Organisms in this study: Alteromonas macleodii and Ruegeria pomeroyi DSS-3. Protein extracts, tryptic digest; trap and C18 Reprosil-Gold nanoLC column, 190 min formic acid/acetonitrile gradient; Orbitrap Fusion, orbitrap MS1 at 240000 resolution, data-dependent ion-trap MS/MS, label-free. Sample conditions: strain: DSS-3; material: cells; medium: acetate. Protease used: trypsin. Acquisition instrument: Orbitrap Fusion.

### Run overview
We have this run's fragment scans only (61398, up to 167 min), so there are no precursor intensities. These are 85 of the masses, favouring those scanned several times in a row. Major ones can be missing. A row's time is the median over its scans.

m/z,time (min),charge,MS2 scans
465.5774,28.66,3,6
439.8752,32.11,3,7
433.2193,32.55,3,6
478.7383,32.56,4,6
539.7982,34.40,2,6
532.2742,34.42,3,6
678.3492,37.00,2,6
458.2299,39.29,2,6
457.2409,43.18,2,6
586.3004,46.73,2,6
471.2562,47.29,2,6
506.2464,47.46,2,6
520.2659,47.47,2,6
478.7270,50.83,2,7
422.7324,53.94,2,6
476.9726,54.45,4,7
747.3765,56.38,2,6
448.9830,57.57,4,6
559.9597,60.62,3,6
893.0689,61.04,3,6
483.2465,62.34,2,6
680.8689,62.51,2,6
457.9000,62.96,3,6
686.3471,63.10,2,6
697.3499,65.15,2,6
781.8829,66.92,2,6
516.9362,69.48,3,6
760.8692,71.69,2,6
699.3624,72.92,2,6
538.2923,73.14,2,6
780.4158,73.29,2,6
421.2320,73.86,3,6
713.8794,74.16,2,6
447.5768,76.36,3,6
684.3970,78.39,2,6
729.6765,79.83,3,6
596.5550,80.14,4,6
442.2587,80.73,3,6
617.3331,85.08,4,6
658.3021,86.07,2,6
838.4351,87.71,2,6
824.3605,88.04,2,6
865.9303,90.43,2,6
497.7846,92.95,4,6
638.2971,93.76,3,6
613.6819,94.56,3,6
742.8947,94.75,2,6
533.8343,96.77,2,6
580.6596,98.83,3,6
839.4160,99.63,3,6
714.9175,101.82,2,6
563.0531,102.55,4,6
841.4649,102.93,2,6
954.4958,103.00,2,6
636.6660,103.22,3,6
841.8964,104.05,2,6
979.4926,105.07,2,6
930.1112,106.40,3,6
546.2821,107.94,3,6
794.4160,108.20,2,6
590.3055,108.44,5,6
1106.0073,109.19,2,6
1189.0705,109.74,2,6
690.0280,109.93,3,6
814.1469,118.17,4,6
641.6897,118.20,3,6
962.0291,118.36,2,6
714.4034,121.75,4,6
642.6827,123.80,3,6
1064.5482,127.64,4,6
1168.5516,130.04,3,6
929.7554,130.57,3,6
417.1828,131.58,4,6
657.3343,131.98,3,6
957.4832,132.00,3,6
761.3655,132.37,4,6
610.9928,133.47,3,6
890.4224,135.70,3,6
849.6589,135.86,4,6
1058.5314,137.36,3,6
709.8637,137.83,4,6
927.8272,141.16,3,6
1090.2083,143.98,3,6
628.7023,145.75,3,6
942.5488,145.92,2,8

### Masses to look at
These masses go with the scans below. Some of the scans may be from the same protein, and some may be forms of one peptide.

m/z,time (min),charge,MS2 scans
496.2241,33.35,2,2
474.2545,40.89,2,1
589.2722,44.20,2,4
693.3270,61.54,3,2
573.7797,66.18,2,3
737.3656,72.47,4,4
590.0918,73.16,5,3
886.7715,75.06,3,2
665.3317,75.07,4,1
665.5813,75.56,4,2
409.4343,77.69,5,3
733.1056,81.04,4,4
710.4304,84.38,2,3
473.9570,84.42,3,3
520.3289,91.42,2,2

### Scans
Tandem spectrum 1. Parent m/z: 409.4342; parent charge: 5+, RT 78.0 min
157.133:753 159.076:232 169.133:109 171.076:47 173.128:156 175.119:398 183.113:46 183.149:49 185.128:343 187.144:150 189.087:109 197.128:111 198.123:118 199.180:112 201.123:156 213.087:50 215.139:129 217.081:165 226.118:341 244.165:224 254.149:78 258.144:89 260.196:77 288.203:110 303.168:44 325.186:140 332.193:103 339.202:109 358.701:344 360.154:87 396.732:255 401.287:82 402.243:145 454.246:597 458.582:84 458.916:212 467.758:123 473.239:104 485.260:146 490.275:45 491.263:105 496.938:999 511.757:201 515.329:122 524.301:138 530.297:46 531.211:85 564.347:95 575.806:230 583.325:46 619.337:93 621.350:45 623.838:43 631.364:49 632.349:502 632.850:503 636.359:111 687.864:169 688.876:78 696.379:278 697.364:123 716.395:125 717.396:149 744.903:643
Peptide candidates:
1. ALLSAVPQLKDDRPNHIR (firm, 99%)
Marked peaks: 157.133 = a2, 159.076 = internal SA, 169.133 = internal VP-CO, 173.128 = internal LS-CO, 175.119 = y1, 183.113 = internal LS-H2O, 185.128 = b2, 197.128 = internal VP, 198.123 = internal PQ-CO, 201.123 = internal LS, 226.118 = internal PQ, 258.144 = internal SAV, 288.203 = y2, 303.168 = y7³⁺, 325.186 = internal VPQ, 339.202 = internal PQL, 396.732 = y6²⁺, 454.246 = y7²⁺, 496.938 = y12³⁺, 511.757 = y8²⁺, 575.806 = y9²⁺, 619.337 = y5-NH3, 623.838 = y10-NH3²⁺, 632.349 = y10²⁺, 632.850 = y10²⁺ isotope, 636.359 = y5, 687.864 = y11-NH3²⁺, 696.379 = y11²⁺, 744.903 = y12²⁺

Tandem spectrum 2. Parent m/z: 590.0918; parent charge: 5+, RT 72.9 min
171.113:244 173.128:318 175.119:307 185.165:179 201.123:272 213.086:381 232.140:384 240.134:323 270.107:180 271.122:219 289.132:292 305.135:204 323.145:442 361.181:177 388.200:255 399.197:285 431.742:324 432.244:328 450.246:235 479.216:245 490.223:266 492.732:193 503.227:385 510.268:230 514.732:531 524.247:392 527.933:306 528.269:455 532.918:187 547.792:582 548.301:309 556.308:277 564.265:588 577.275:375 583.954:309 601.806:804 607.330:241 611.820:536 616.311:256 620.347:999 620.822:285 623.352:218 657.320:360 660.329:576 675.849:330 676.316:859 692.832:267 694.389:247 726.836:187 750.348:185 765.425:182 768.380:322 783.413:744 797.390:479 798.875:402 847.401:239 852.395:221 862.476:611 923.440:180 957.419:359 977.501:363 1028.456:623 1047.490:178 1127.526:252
Peptide candidates:
1. C(cam)KVDLPRPQQQPDGSLVAC(cam)HAVEEGR (firm, 99%)
Marked peaks: 175.119 = y1, 232.140 = y2, 270.107 = internal PDG, 271.122 = b2-H2O, 289.132 = b2, 361.181 = y3, 388.200 = b3, 399.197 = y7²⁺, 479.216 = y8²⁺, 490.223 = y4, 503.227 = b4, 514.732 = y9²⁺, 532.918 = y15³⁺, 547.792 = b9²⁺, 564.265 = y10²⁺, 607.330 = internal PRPQQ, 611.820 = b10²⁺, 616.311 = b5, 660.329 = y6, 675.849 = b11²⁺, 692.832 = y13²⁺, 750.348 = y14²⁺, 797.390 = y7, 798.875 = y15²⁺, 957.419 = y8, 1028.456 = y9, 1127.526 = y10

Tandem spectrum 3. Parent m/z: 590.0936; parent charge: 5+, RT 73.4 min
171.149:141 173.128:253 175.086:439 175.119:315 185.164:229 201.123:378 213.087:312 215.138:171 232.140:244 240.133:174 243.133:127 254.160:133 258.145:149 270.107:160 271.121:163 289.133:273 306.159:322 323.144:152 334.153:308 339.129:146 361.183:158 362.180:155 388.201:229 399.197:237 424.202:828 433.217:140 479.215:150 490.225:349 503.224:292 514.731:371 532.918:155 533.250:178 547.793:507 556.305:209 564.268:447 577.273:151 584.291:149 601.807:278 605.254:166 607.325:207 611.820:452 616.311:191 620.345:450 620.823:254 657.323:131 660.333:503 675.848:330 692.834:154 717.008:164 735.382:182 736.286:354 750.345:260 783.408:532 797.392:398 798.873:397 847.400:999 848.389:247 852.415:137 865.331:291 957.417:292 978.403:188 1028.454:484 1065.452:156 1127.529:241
Same precursor as scan 2. The peaks in common include that scan's y9, y9²⁺, y10, y10²⁺, y13²⁺, y14²⁺, y15²⁺ and y15³⁺.
Peptide candidates:
1. C(cam)KVDLPRPQQQPDGSLVAC(cam)HAVEEGR (firm, 99%)
Marked peaks: 173.128 = internal SL-CO, 175.119 = y1, 201.123 = internal SL, 213.087 = internal PD, 232.140 = y2, 240.133 = internal GSL-H2O, 254.160 = internal PR, 258.145 = internal GSL, 270.107 = internal PDG, 271.121 = b2-H2O, 289.133 = b2, 361.183 = y3, 388.201 = b3, 399.197 = y7²⁺, 479.215 = y8²⁺, 490.225 = y4, 503.224 = b4, 514.731 = y9²⁺, 532.918 = y15³⁺, 533.250 = y15³⁺ isotope, 547.793 = b9²⁺, 564.268 = y10²⁺, 607.325 = internal PRPQQ, 611.820 = b10²⁺, 616.311 = b5, 660.333 = y6, 675.848 = b11²⁺, 692.834 = y13²⁺, 750.345 = y14²⁺, 797.392 = y7, 798.873 = y15²⁺, 957.417 = y8, 1028.454 = y9, 1127.529 = y10

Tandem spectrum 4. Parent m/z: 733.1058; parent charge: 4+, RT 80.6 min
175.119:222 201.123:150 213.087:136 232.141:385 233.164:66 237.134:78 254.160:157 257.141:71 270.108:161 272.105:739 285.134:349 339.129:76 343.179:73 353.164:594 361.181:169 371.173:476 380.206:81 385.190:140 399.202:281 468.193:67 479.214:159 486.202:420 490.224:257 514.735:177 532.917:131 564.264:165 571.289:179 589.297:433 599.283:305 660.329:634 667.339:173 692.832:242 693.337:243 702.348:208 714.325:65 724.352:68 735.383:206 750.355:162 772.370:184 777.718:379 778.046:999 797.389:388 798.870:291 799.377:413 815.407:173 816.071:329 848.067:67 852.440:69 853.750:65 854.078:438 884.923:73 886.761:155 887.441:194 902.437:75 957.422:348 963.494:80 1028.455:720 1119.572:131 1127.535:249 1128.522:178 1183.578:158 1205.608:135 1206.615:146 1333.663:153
Relative to scan 2, the neutral mass is about 17.03 Da lighter. The peaks in common include that scan's y9, y9²⁺, y10, y10²⁺, y13²⁺, y14²⁺, y15²⁺ and y15³⁺. Moved by the same mass, divided by the ion's charge: scan 2's b2 to 272.105, b3 to 371.173, b4 to 486.202, b5 to 599.283, b11²⁺ to 667.339.
Peptide candidates:
1. C(pyrocam)KVDLPRPQQQPDGSLVAC(cam)HAVEEGR (fair, 75%)
Marked peaks: 175.119 = y1, 201.123 = internal SL, 213.087 = internal PD, 232.141 = y2, 254.160 = internal PR, 270.108 = internal PDG, 272.105 = b2, 343.179 = a3, 353.164 = b3-H2O, 361.181 = y3, 371.173 = b3, 399.202 = y7²⁺, 468.193 = b4-H2O, 479.214 = y8²⁺, 486.202 = b4, 490.224 = y4, 514.735 = y9²⁺, 532.917 = y15³⁺, 564.264 = y10²⁺, 571.289 = y5-H2O, 589.297 = y5, 599.283 = b5, 660.329 = y6, 667.339 = b11²⁺, 692.832 = y13²⁺, 693.337 = y19³⁺, 750.355 = y14²⁺, 777.718 = y21³⁺, 778.046 = y21³⁺ isotope, 797.389 = y7, 798.870 = y15²⁺, 799.377 = y15²⁺ isotope, 815.407 = y22³⁺, 852.440 = b7, 853.750 = y23³⁺, 886.761 = y24³⁺, 957.422 = y8, 1028.455 = y9, 1127.535 = y10, 1205.608 = b10, 1206.615 = b10 isotope, 1333.663 = b11

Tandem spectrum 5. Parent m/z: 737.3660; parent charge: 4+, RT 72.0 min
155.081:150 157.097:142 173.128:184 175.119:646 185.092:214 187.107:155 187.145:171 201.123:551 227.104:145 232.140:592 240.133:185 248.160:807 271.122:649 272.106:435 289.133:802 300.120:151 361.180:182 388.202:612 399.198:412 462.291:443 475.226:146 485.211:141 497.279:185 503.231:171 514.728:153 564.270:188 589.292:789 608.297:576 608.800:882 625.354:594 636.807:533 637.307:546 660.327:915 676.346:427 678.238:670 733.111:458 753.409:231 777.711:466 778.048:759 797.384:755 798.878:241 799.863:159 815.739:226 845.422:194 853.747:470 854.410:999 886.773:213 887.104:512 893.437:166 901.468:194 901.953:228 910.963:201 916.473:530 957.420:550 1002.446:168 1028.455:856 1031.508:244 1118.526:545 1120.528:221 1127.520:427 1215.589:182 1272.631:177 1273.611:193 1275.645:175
The same neutral mass as scan 3, in a different charge state. Shared peaks include scan 3's y7, y7²⁺, y8, y9, y9²⁺, y10, y10²⁺ and y15²⁺.
Peptide candidates:
1. C(cam)KVDLPRPQQQPDGSLVAC(cam)HAVEEGR (firm, 99%)
Marked peaks: 175.119 = y1, 232.140 = y2, 271.122 = b2-H2O, 272.106 = b2-NH3, 289.133 = b2, 361.180 = y3, 388.202 = b3, 399.198 = y7²⁺, 485.211 = b4-H2O, 503.231 = b4, 514.728 = y9²⁺, 564.270 = y10²⁺, 589.292 = y5, 660.327 = y6, 733.111 = p-NH3⁴⁺, 777.711 = y21³⁺, 778.048 = y21³⁺ isotope, 797.384 = y7, 798.878 = y15²⁺, 853.747 = y23³⁺, 886.773 = y24³⁺, 887.104 = y24³⁺ isotope, 901.953 = b16-NH3²⁺, 957.420 = y8, 1028.455 = y9, 1127.520 = y10
Looks chimeric with: LSGPSDYQYTITK (2+), giving 201.123 = b2, 248.160 = y2, 462.291 = y4, 625.354 = y5, 753.409 = y6, 916.473 = y7, 1031.508 = y8, 1118.526 = y9, 1215.589 = y10

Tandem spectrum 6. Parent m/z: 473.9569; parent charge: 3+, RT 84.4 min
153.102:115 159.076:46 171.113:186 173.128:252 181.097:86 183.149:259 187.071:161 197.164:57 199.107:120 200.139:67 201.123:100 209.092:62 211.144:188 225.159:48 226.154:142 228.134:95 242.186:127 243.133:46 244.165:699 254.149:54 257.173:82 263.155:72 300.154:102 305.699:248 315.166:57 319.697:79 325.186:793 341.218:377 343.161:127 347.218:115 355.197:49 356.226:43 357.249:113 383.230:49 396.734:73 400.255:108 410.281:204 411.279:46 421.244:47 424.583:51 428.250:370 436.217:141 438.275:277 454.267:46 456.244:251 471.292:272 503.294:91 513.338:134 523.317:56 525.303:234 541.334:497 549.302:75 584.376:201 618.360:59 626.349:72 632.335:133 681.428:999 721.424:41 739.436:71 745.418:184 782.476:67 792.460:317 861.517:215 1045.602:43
Peptide candidates:
1. LKGEIPTPINLPK (firm, 99%)
Marked peaks: 159.076 = internal GE-CO, 171.113 = internal PT-CO, 181.097 = internal PT-H2O, 183.149 = internal IP-CO, 187.071 = internal GE, 199.107 = internal PT, 200.139 = internal IN-CO, 211.144 = internal IP, 225.159 = b2-NH3, 226.154 = y2-H2O, 228.134 = internal IN, 242.186 = b2, 243.133 = internal EI, 244.165 = y2, 300.154 = internal GEI, 315.166 = internal KGE, 319.697 = b6²⁺, 325.186 = internal PIN, 341.218 = y6²⁺, 357.249 = y3, 383.230 = y7-NH3²⁺, 400.255 = a4, 428.250 = b4, 454.267 = y4-NH3, 471.292 = y4, 513.338 = a5, 541.334 = b5, 584.376 = y5, 681.428 = y6, 721.424 = b7-H2O, 739.436 = b7, 782.476 = y7, 861.517 = y8-H2O, 1045.602 = b10-H2O

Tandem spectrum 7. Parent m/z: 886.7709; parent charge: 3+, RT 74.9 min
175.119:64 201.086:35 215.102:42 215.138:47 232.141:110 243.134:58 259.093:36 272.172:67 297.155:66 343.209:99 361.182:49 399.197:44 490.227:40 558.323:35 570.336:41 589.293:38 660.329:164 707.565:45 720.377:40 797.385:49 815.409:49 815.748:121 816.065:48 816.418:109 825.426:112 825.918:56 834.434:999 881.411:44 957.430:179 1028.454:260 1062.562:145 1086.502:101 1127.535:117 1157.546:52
Against scan 2, the neutral mass is about 288.13 Da lighter. Recurring here: scan 2's y3, y4, y6, y7, y7²⁺, y8, y9 and y10. Shifted by that mass: scan 2's b4 to 215.102 (b2 here).
Peptide candidates:
1. VDLPRPQQQPDGSLVAC(cam)HAVEEGR (firm, 99%)
Marked peaks: 175.119 = y1, 215.102 = b2, 232.141 = y2, 361.182 = y3, 399.197 = y7²⁺, 490.227 = y4, 589.293 = y5, 660.329 = y6, 797.385 = y7, 815.409 = y22³⁺, 815.748 = y22³⁺ isotope, 957.430 = y8, 1028.454 = y9, 1062.562 = b9, 1127.535 = y10, 1157.546 = y21-NH3²⁺

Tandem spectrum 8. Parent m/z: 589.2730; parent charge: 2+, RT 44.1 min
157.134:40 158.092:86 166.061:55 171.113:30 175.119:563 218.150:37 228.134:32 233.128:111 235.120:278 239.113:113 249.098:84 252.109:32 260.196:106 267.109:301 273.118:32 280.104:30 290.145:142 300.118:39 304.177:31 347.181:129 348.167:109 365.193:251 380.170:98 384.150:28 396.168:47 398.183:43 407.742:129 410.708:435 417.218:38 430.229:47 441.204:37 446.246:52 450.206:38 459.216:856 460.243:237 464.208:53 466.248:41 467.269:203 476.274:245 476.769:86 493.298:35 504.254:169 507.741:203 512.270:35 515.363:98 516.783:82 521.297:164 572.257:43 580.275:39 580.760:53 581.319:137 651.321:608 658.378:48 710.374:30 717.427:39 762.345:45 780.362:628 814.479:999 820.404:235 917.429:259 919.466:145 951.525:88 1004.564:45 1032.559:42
Peptide candidates:
1. YPHEFSGGQR (firm, 99%)
Marked peaks: 158.092 = y1-NH3, 175.119 = y1, 233.128 = a2, 380.170 = b3-H2O, 398.183 = b3, 417.218 = y4, 450.206 = y8-H2O²⁺, 459.216 = y8²⁺, 504.254 = y5, 507.741 = y9²⁺, 580.275 = p-H2O²⁺, 580.760 = p-NH3²⁺, 651.321 = y6, 762.345 = y7-H2O, 780.362 = y7, 917.429 = y8

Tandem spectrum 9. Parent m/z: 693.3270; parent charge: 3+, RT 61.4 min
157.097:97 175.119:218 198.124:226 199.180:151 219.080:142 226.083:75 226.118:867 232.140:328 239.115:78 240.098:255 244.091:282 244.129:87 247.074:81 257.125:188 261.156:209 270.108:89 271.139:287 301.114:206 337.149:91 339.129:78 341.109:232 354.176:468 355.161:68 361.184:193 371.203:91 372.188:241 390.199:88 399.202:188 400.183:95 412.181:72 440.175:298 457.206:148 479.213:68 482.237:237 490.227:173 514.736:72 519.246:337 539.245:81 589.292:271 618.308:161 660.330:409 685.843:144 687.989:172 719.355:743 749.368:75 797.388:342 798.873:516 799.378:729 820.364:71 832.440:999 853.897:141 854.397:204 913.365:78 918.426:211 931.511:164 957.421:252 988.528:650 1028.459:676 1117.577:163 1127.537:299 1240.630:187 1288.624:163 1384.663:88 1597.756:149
Against scan 7, the neutral mass is about 580.33 Da lighter. Shared peaks include scan 7's y4, y5, y6, y7, y7²⁺, y8, y9 and y10. Moved by the same mass: scan 7's b9 to 482.237 (b4 here).
Peptide candidates:
1. PQQQPDGSLVAC(cam)HAVEEGR (firm, 99%)
Marked peaks: 175.119 = y1, 198.124 = a2, 226.118 = b2, 232.140 = y2, 257.125 = internal QQ, 270.108 = internal PDG, 337.149 = b3-NH3, 354.176 = b3, 361.184 = y3, 390.199 = y7-H2O²⁺, 399.202 = y7²⁺, 440.175 = internal AC(cam)HA, 479.213 = y8²⁺, 482.237 = b4, 490.227 = y4, 514.736 = y9²⁺, 589.292 = y5, 660.330 = y6, 797.388 = y7, 798.873 = y15²⁺, 799.378 = y15²⁺ isotope, 820.364 = b8-H2O, 853.897 = y16-H2O²⁺, 854.397 = y16-NH3²⁺, 918.426 = y17-NH3²⁺, 957.421 = y8, 1028.459 = y9, 1127.537 = y10, 1240.630 = y11, 1384.663 = y13

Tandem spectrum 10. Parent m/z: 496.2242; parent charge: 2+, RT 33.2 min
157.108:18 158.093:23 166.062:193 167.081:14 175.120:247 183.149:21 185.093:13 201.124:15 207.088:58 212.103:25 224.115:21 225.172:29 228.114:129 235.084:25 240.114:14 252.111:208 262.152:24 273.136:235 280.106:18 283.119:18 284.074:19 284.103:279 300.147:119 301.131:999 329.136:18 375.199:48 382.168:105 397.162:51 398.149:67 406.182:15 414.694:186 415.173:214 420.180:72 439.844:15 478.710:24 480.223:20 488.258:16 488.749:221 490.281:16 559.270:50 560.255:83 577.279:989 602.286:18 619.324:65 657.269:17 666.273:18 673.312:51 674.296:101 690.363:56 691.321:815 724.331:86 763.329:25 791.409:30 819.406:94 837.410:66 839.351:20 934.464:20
Peptide candidates:
1. YHNPSMSR (firm, 99%)
Marked peaks: 157.108 = y1-H2O, 158.093 = y1-NH3, 167.081 = internal PS-H2O, 175.120 = y1, 185.093 = internal PS, 212.103 = internal NP, 224.115 = internal HN-CO, 252.111 = internal HN, 262.152 = y2, 273.136 = a2, 283.119 = b2-H2O, 301.131 = b2, 397.162 = b3-H2O, 398.149 = b3-NH3, 406.182 = y7-NH3²⁺, 414.694 = y7²⁺, 415.173 = b3, 480.223 = y4, 559.270 = y5-H2O, 560.255 = y5-NH3, 577.279 = y5, 673.312 = y6-H2O, 674.296 = y6-NH3, 691.321 = y6

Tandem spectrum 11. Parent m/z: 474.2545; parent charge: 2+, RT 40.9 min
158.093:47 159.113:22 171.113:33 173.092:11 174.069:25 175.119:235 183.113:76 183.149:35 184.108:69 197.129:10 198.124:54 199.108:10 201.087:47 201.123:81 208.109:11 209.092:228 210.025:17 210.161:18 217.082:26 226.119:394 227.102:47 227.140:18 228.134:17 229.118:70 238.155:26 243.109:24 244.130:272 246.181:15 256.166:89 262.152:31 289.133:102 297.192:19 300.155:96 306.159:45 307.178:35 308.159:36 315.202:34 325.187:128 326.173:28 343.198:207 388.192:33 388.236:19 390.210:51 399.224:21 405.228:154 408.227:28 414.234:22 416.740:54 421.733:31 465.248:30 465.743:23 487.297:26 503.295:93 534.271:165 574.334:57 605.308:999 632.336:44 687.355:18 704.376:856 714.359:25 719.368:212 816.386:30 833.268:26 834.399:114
Peptide candidates:
1. DKVAEVMR (firm, 99%)
Marked peaks: 158.093 = y1-NH3, 171.113 = internal VA, 173.092 = internal AE-CO, 175.119 = y1, 199.108 = b4-NH3²⁺, 201.087 = internal AE, 226.119 = b2-H2O, 227.102 = b2-NH3, 244.130 = b2, 289.133 = y2-NH3, 300.155 = internal VAE, 306.159 = y2, 315.202 = a3, 325.187 = b3-H2O, 326.173 = b3-NH3, 343.198 = b3, 399.224 = internal VAEV, 405.228 = y3, 408.227 = y7-NH3²⁺, 414.234 = b4, 416.740 = y7²⁺, 465.248 = p-H2O²⁺, 465.743 = p-NH3²⁺, 534.271 = y4, 605.308 = y5, 687.355 = y6-NH3, 704.376 = y6
Looks chimeric with: LDSELQSR (2+), giving 229.118 = b2, 262.152 = y2, 390.210 = y3, 503.295 = y4, 632.336 = y5, 719.368 = y6, 834.399 = y7

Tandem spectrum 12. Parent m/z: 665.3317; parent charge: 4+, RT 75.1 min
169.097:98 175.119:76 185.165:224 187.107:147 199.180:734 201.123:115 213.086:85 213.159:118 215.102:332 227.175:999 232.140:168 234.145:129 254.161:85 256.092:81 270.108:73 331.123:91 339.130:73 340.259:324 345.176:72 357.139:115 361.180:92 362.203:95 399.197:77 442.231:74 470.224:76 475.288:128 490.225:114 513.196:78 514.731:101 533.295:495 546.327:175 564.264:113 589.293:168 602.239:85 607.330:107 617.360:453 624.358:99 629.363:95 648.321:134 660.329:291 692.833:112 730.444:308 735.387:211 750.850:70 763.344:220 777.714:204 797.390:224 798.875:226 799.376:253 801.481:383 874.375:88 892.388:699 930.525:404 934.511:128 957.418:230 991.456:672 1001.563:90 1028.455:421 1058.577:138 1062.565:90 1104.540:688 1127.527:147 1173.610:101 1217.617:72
Same neutral mass as scan 7, at another charge and at about the same time. Shared peaks include that scan's y4, y5, y6, y7, y7²⁺, y8, y9 and y10.
Peptide candidates:
1. VDLPRPQQQPDGSLVAC(cam)HAVEEGR (firm, 99%)
Marked peaks: 175.119 = y1, 187.107 = a2, 215.102 = b2, 232.140 = y2, 270.108 = internal PDG, 357.139 = internal PDGS, 361.180 = y3, 399.197 = y7²⁺, 470.224 = internal PDGSL, 490.225 = y4, 514.731 = y9²⁺, 564.264 = y10²⁺, 589.293 = y5, 607.330 = internal PRPQQ, 660.329 = y6, 692.833 = y13²⁺, 735.387 = internal PRPQQQ, 777.714 = y21³⁺, 797.390 = y7, 798.875 = y15²⁺, 799.376 = y15²⁺ isotope, 934.511 = b8, 957.418 = y8, 1028.455 = y9, 1062.565 = b9, 1127.527 = y10

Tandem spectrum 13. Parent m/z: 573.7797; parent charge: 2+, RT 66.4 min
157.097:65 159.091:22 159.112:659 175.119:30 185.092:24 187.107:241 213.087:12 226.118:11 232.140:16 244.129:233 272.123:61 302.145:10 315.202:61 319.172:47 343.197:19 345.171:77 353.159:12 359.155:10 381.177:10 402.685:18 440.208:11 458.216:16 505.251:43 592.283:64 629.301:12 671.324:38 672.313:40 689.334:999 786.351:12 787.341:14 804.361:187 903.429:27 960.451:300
Peptide candidates:
1. SVGVDPSWSGR (firm, 99%)
Marked peaks: 157.097 = internal VG, 159.091 = imm W, 159.112 = a2, 175.119 = y1, 185.092 = internal PS, 187.107 = b2, 213.087 = internal DP, 226.118 = b3-H2O, 232.140 = y2, 244.129 = b3, 272.123 = internal GVD, 302.145 = y3-NH3, 315.202 = a4, 319.172 = y3, 343.197 = b4, 345.171 = y6²⁺, 402.685 = y7²⁺, 440.208 = b5-H2O, 505.251 = y4, 592.283 = y5, 671.324 = y6-H2O, 672.313 = y6-NH3, 689.334 = y6, 786.351 = y7-H2O, 787.341 = y7-NH3, 804.361 = y7, 903.429 = y8, 960.451 = y9

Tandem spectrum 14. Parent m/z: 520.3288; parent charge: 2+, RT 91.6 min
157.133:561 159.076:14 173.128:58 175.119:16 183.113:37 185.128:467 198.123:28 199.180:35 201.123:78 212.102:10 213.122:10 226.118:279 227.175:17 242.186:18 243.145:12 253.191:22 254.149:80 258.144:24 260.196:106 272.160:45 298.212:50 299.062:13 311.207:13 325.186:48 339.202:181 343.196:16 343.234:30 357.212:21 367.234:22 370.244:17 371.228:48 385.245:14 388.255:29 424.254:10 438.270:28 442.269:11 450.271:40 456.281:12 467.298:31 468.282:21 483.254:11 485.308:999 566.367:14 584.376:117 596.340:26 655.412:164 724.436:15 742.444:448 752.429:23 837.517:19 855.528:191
Peptide candidates:
1. ALLSAVPQLK (firm, 99%)
Marked peaks: 157.133 = a2, 159.076 = internal SA, 173.128 = internal LS-CO, 183.113 = internal LS-H2O, 185.128 = b2, 198.123 = internal PQ-CO, 199.180 = internal LL-CO, 201.123 = internal LS, 226.118 = internal PQ, 227.175 = internal LL, 242.186 = y2-H2O, 254.149 = internal LSA-H2O, 258.144 = internal SAV, 260.196 = y2, 272.160 = internal LSA, 298.212 = b3, 325.186 = internal VPQ, 339.202 = internal PQL, 367.234 = b4-H2O, 370.244 = y3-H2O, 371.228 = y3-NH3, 385.245 = b4, 388.255 = y3, 438.270 = b5-H2O, 456.281 = b5, 467.298 = y4-H2O, 468.282 = y4-NH3, 485.308 = y4, 584.376 = y5, 655.412 = y6, 724.436 = y7-H2O, 742.444 = y7, 837.517 = y8-H2O, 855.528 = y8

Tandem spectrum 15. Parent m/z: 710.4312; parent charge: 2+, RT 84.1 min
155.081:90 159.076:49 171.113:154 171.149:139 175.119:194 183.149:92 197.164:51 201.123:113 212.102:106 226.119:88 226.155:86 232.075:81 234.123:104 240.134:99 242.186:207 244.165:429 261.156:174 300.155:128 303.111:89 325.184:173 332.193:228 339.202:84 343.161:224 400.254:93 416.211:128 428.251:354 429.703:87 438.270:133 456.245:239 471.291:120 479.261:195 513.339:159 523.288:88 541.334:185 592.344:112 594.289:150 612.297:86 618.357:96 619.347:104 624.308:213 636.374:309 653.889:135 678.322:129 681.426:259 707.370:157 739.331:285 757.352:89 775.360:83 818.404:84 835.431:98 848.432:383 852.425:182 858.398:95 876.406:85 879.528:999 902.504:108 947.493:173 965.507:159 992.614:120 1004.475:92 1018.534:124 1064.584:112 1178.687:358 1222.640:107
Same neutral mass as scan 6, in a different charge state and at about the same time. Shared peaks include that scan's b2, b4, b5, y2, y4 and y6.
Peptide candidates:
1. LKGEIPTPINLPK (firm, 99%)
Marked peaks: 226.155 = y2-H2O, 242.186 = b2, 244.165 = y2, 300.155 = internal GEI, 325.184 = internal PIN, 400.254 = a4, 428.251 = b4, 438.270 = internal PINL, 471.291 = y4, 513.339 = a5, 523.288 = internal PTPIN, 541.334 = b5, 636.374 = internal PTPINL, 653.889 = y12²⁺, 681.426 = y6, 879.528 = y8, 992.614 = y9, 1178.687 = y11

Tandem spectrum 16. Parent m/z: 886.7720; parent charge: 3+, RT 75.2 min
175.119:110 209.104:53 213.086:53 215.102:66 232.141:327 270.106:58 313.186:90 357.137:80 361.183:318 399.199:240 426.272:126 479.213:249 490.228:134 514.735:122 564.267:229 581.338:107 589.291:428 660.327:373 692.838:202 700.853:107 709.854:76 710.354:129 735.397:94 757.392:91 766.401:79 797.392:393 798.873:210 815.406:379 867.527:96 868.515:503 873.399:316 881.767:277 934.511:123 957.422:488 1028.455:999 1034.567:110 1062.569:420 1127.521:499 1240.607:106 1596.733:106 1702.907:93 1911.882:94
Same precursor as scan 7 and at about the same time. Shared peaks include that scan's y5, y6, y7, y7²⁺, y8, y9, y10 and y22³⁺.
Peptide candidates:
1. VDLPRPQQQPDGSLVAC(cam)HAVEEGR (firm, 99%)
Marked peaks: 175.119 = y1, 209.104 = internal HA, 213.086 = internal PD, 215.102 = b2, 232.141 = y2, 270.106 = internal PDG, 357.137 = internal PDGS, 361.183 = y3, 399.199 = y7²⁺, 479.213 = y8²⁺, 490.228 = y4, 514.735 = y9²⁺, 564.267 = y10²⁺, 581.338 = b5, 589.291 = y5, 660.327 = y6, 692.838 = y13²⁺, 700.853 = b13-H2O²⁺, 709.854 = b13²⁺, 710.354 = b13²⁺ isotope, 757.392 = b14-H2O²⁺, 766.401 = b14²⁺, 797.392 = y7, 798.873 = y15²⁺, 815.406 = y22³⁺, 934.511 = b8, 957.422 = y8, 1028.455 = y9, 1062.569 = b9, 1127.521 = y10, 1240.607 = y11, 1596.733 = y15

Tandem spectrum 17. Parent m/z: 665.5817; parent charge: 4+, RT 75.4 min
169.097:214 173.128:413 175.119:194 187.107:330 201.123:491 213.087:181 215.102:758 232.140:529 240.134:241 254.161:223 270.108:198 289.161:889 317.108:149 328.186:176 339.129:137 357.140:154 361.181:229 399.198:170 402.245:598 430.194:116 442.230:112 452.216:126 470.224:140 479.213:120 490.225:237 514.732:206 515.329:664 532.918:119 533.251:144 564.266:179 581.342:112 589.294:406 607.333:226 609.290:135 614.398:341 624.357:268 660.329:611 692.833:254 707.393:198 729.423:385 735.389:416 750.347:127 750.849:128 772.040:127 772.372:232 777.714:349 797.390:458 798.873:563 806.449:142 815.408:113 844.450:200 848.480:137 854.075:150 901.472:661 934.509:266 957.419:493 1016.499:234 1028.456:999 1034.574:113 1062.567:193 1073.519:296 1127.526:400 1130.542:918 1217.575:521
Peptide candidates:
1. VDLPRPQQQPDGSLVAC(cam)HAVEEGR at M+1 (firm, 99%)
Marked peaks: 173.128 = internal SL-CO, 175.119 = y1, 187.107 = a2, 201.123 = internal SL, 213.087 = internal PD, 215.102 = b2, 232.140 = y2, 254.161 = internal PR, 270.108 = internal PDG, 328.186 = b3, 357.140 = internal PDGS, 361.181 = y3, 399.198 = y7²⁺, 470.224 = internal PDGSL, 479.213 = y8²⁺, 490.225 = y4, 514.732 = y9²⁺, 532.918 = y15³⁺, 533.251 = y15³⁺ isotope, 564.266 = y10²⁺, 581.342 = b5, 589.294 = y5, 607.333 = internal PRPQQ, 660.329 = y6, 692.833 = y13²⁺, 735.389 = internal PRPQQQ, 750.347 = y14²⁺, 750.849 = y14²⁺ isotope, 777.714 = y21³⁺, 797.390 = y7, 798.873 = y15²⁺, 806.449 = b7, 815.408 = y22³⁺, 934.509 = b8, 957.419 = y8, 1028.456 = y9, 1034.574 = a9, 1062.567 = b9, 1127.526 = y10

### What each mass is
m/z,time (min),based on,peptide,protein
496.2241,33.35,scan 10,YHNPSMSR,"Oligopeptide/dipeptide ABC transporter, ATP-binding protein (Q5LLY7)"
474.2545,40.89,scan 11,DKVAEVMR,"Oligopeptide/dipeptide ABC transporter, ATP-binding protein (Q5LLY7)"
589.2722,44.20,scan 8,YPHEFSGGQR,"Oligopeptide/dipeptide ABC transporter, ATP-binding protein (Q5LLY7)"
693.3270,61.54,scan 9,PQQQPDGSLVAC(cam)HAVEEGR,"Oligopeptide/dipeptide ABC transporter, ATP-binding protein (Q5LLY7)"
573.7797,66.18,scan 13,SVGVDPSWSGR,"Oligopeptide/dipeptide ABC transporter, ATP-binding protein (Q5LLY7)"
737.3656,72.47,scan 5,C(cam)KVDLPRPQQQPDGSLVAC(cam)HAVEEGR,"Oligopeptide/dipeptide ABC transporter, ATP-binding protein (Q5LLY7)"
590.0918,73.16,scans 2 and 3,C(cam)KVDLPRPQQQPDGSLVAC(cam)HAVEEGR,"Oligopeptide/dipeptide ABC transporter, ATP-binding protein (Q5LLY7)"
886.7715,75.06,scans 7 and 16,VDLPRPQQQPDGSLVAC(cam)HAVEEGR,"Oligopeptide/dipeptide ABC transporter, ATP-binding protein (Q5LLY7)"
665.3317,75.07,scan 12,VDLPRPQQQPDGSLVAC(cam)HAVEEGR,"Oligopeptide/dipeptide ABC transporter, ATP-binding protein (Q5LLY7)"
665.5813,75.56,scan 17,VDLPRPQQQPDGSLVAC(cam)HAVEEGR at M+1,"Oligopeptide/dipeptide ABC transporter, ATP-binding protein (Q5LLY7)"
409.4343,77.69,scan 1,ALLSAVPQLKDDRPNHIR,"Oligopeptide/dipeptide ABC transporter, ATP-binding protein (Q5LLY7)"
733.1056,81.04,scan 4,C(pyrocam)KVDLPRPQQQPDGSLVAC(cam)HAVEEGR (uncertain),"Oligopeptide/dipeptide ABC transporter, ATP-binding protein (Q5LLY7), if the peptide is right"
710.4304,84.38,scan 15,LKGEIPTPINLPK,"Oligopeptide/dipeptide ABC transporter, ATP-binding protein (Q5LLY7)"
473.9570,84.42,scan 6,LKGEIPTPINLPK,"Oligopeptide/dipeptide ABC transporter, ATP-binding protein (Q5LLY7)"
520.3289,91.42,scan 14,ALLSAVPQLK,"Oligopeptide/dipeptide ABC transporter, ATP-binding protein (Q5LLY7)"

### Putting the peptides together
- Scans 1, 2, 3, 5, 6, 7, 8, 9, 10, 11, 12, 13, 14, 15, 16 and 17: 10 peptides of Oligopeptide/dipeptide ABC transporter, ATP-binding protein (SPO3778, Q5LLY7). These scans cover residues 136-143, 148-176, 269-299 and 314-339 of its 342 residues. Scan 4 may belong here too.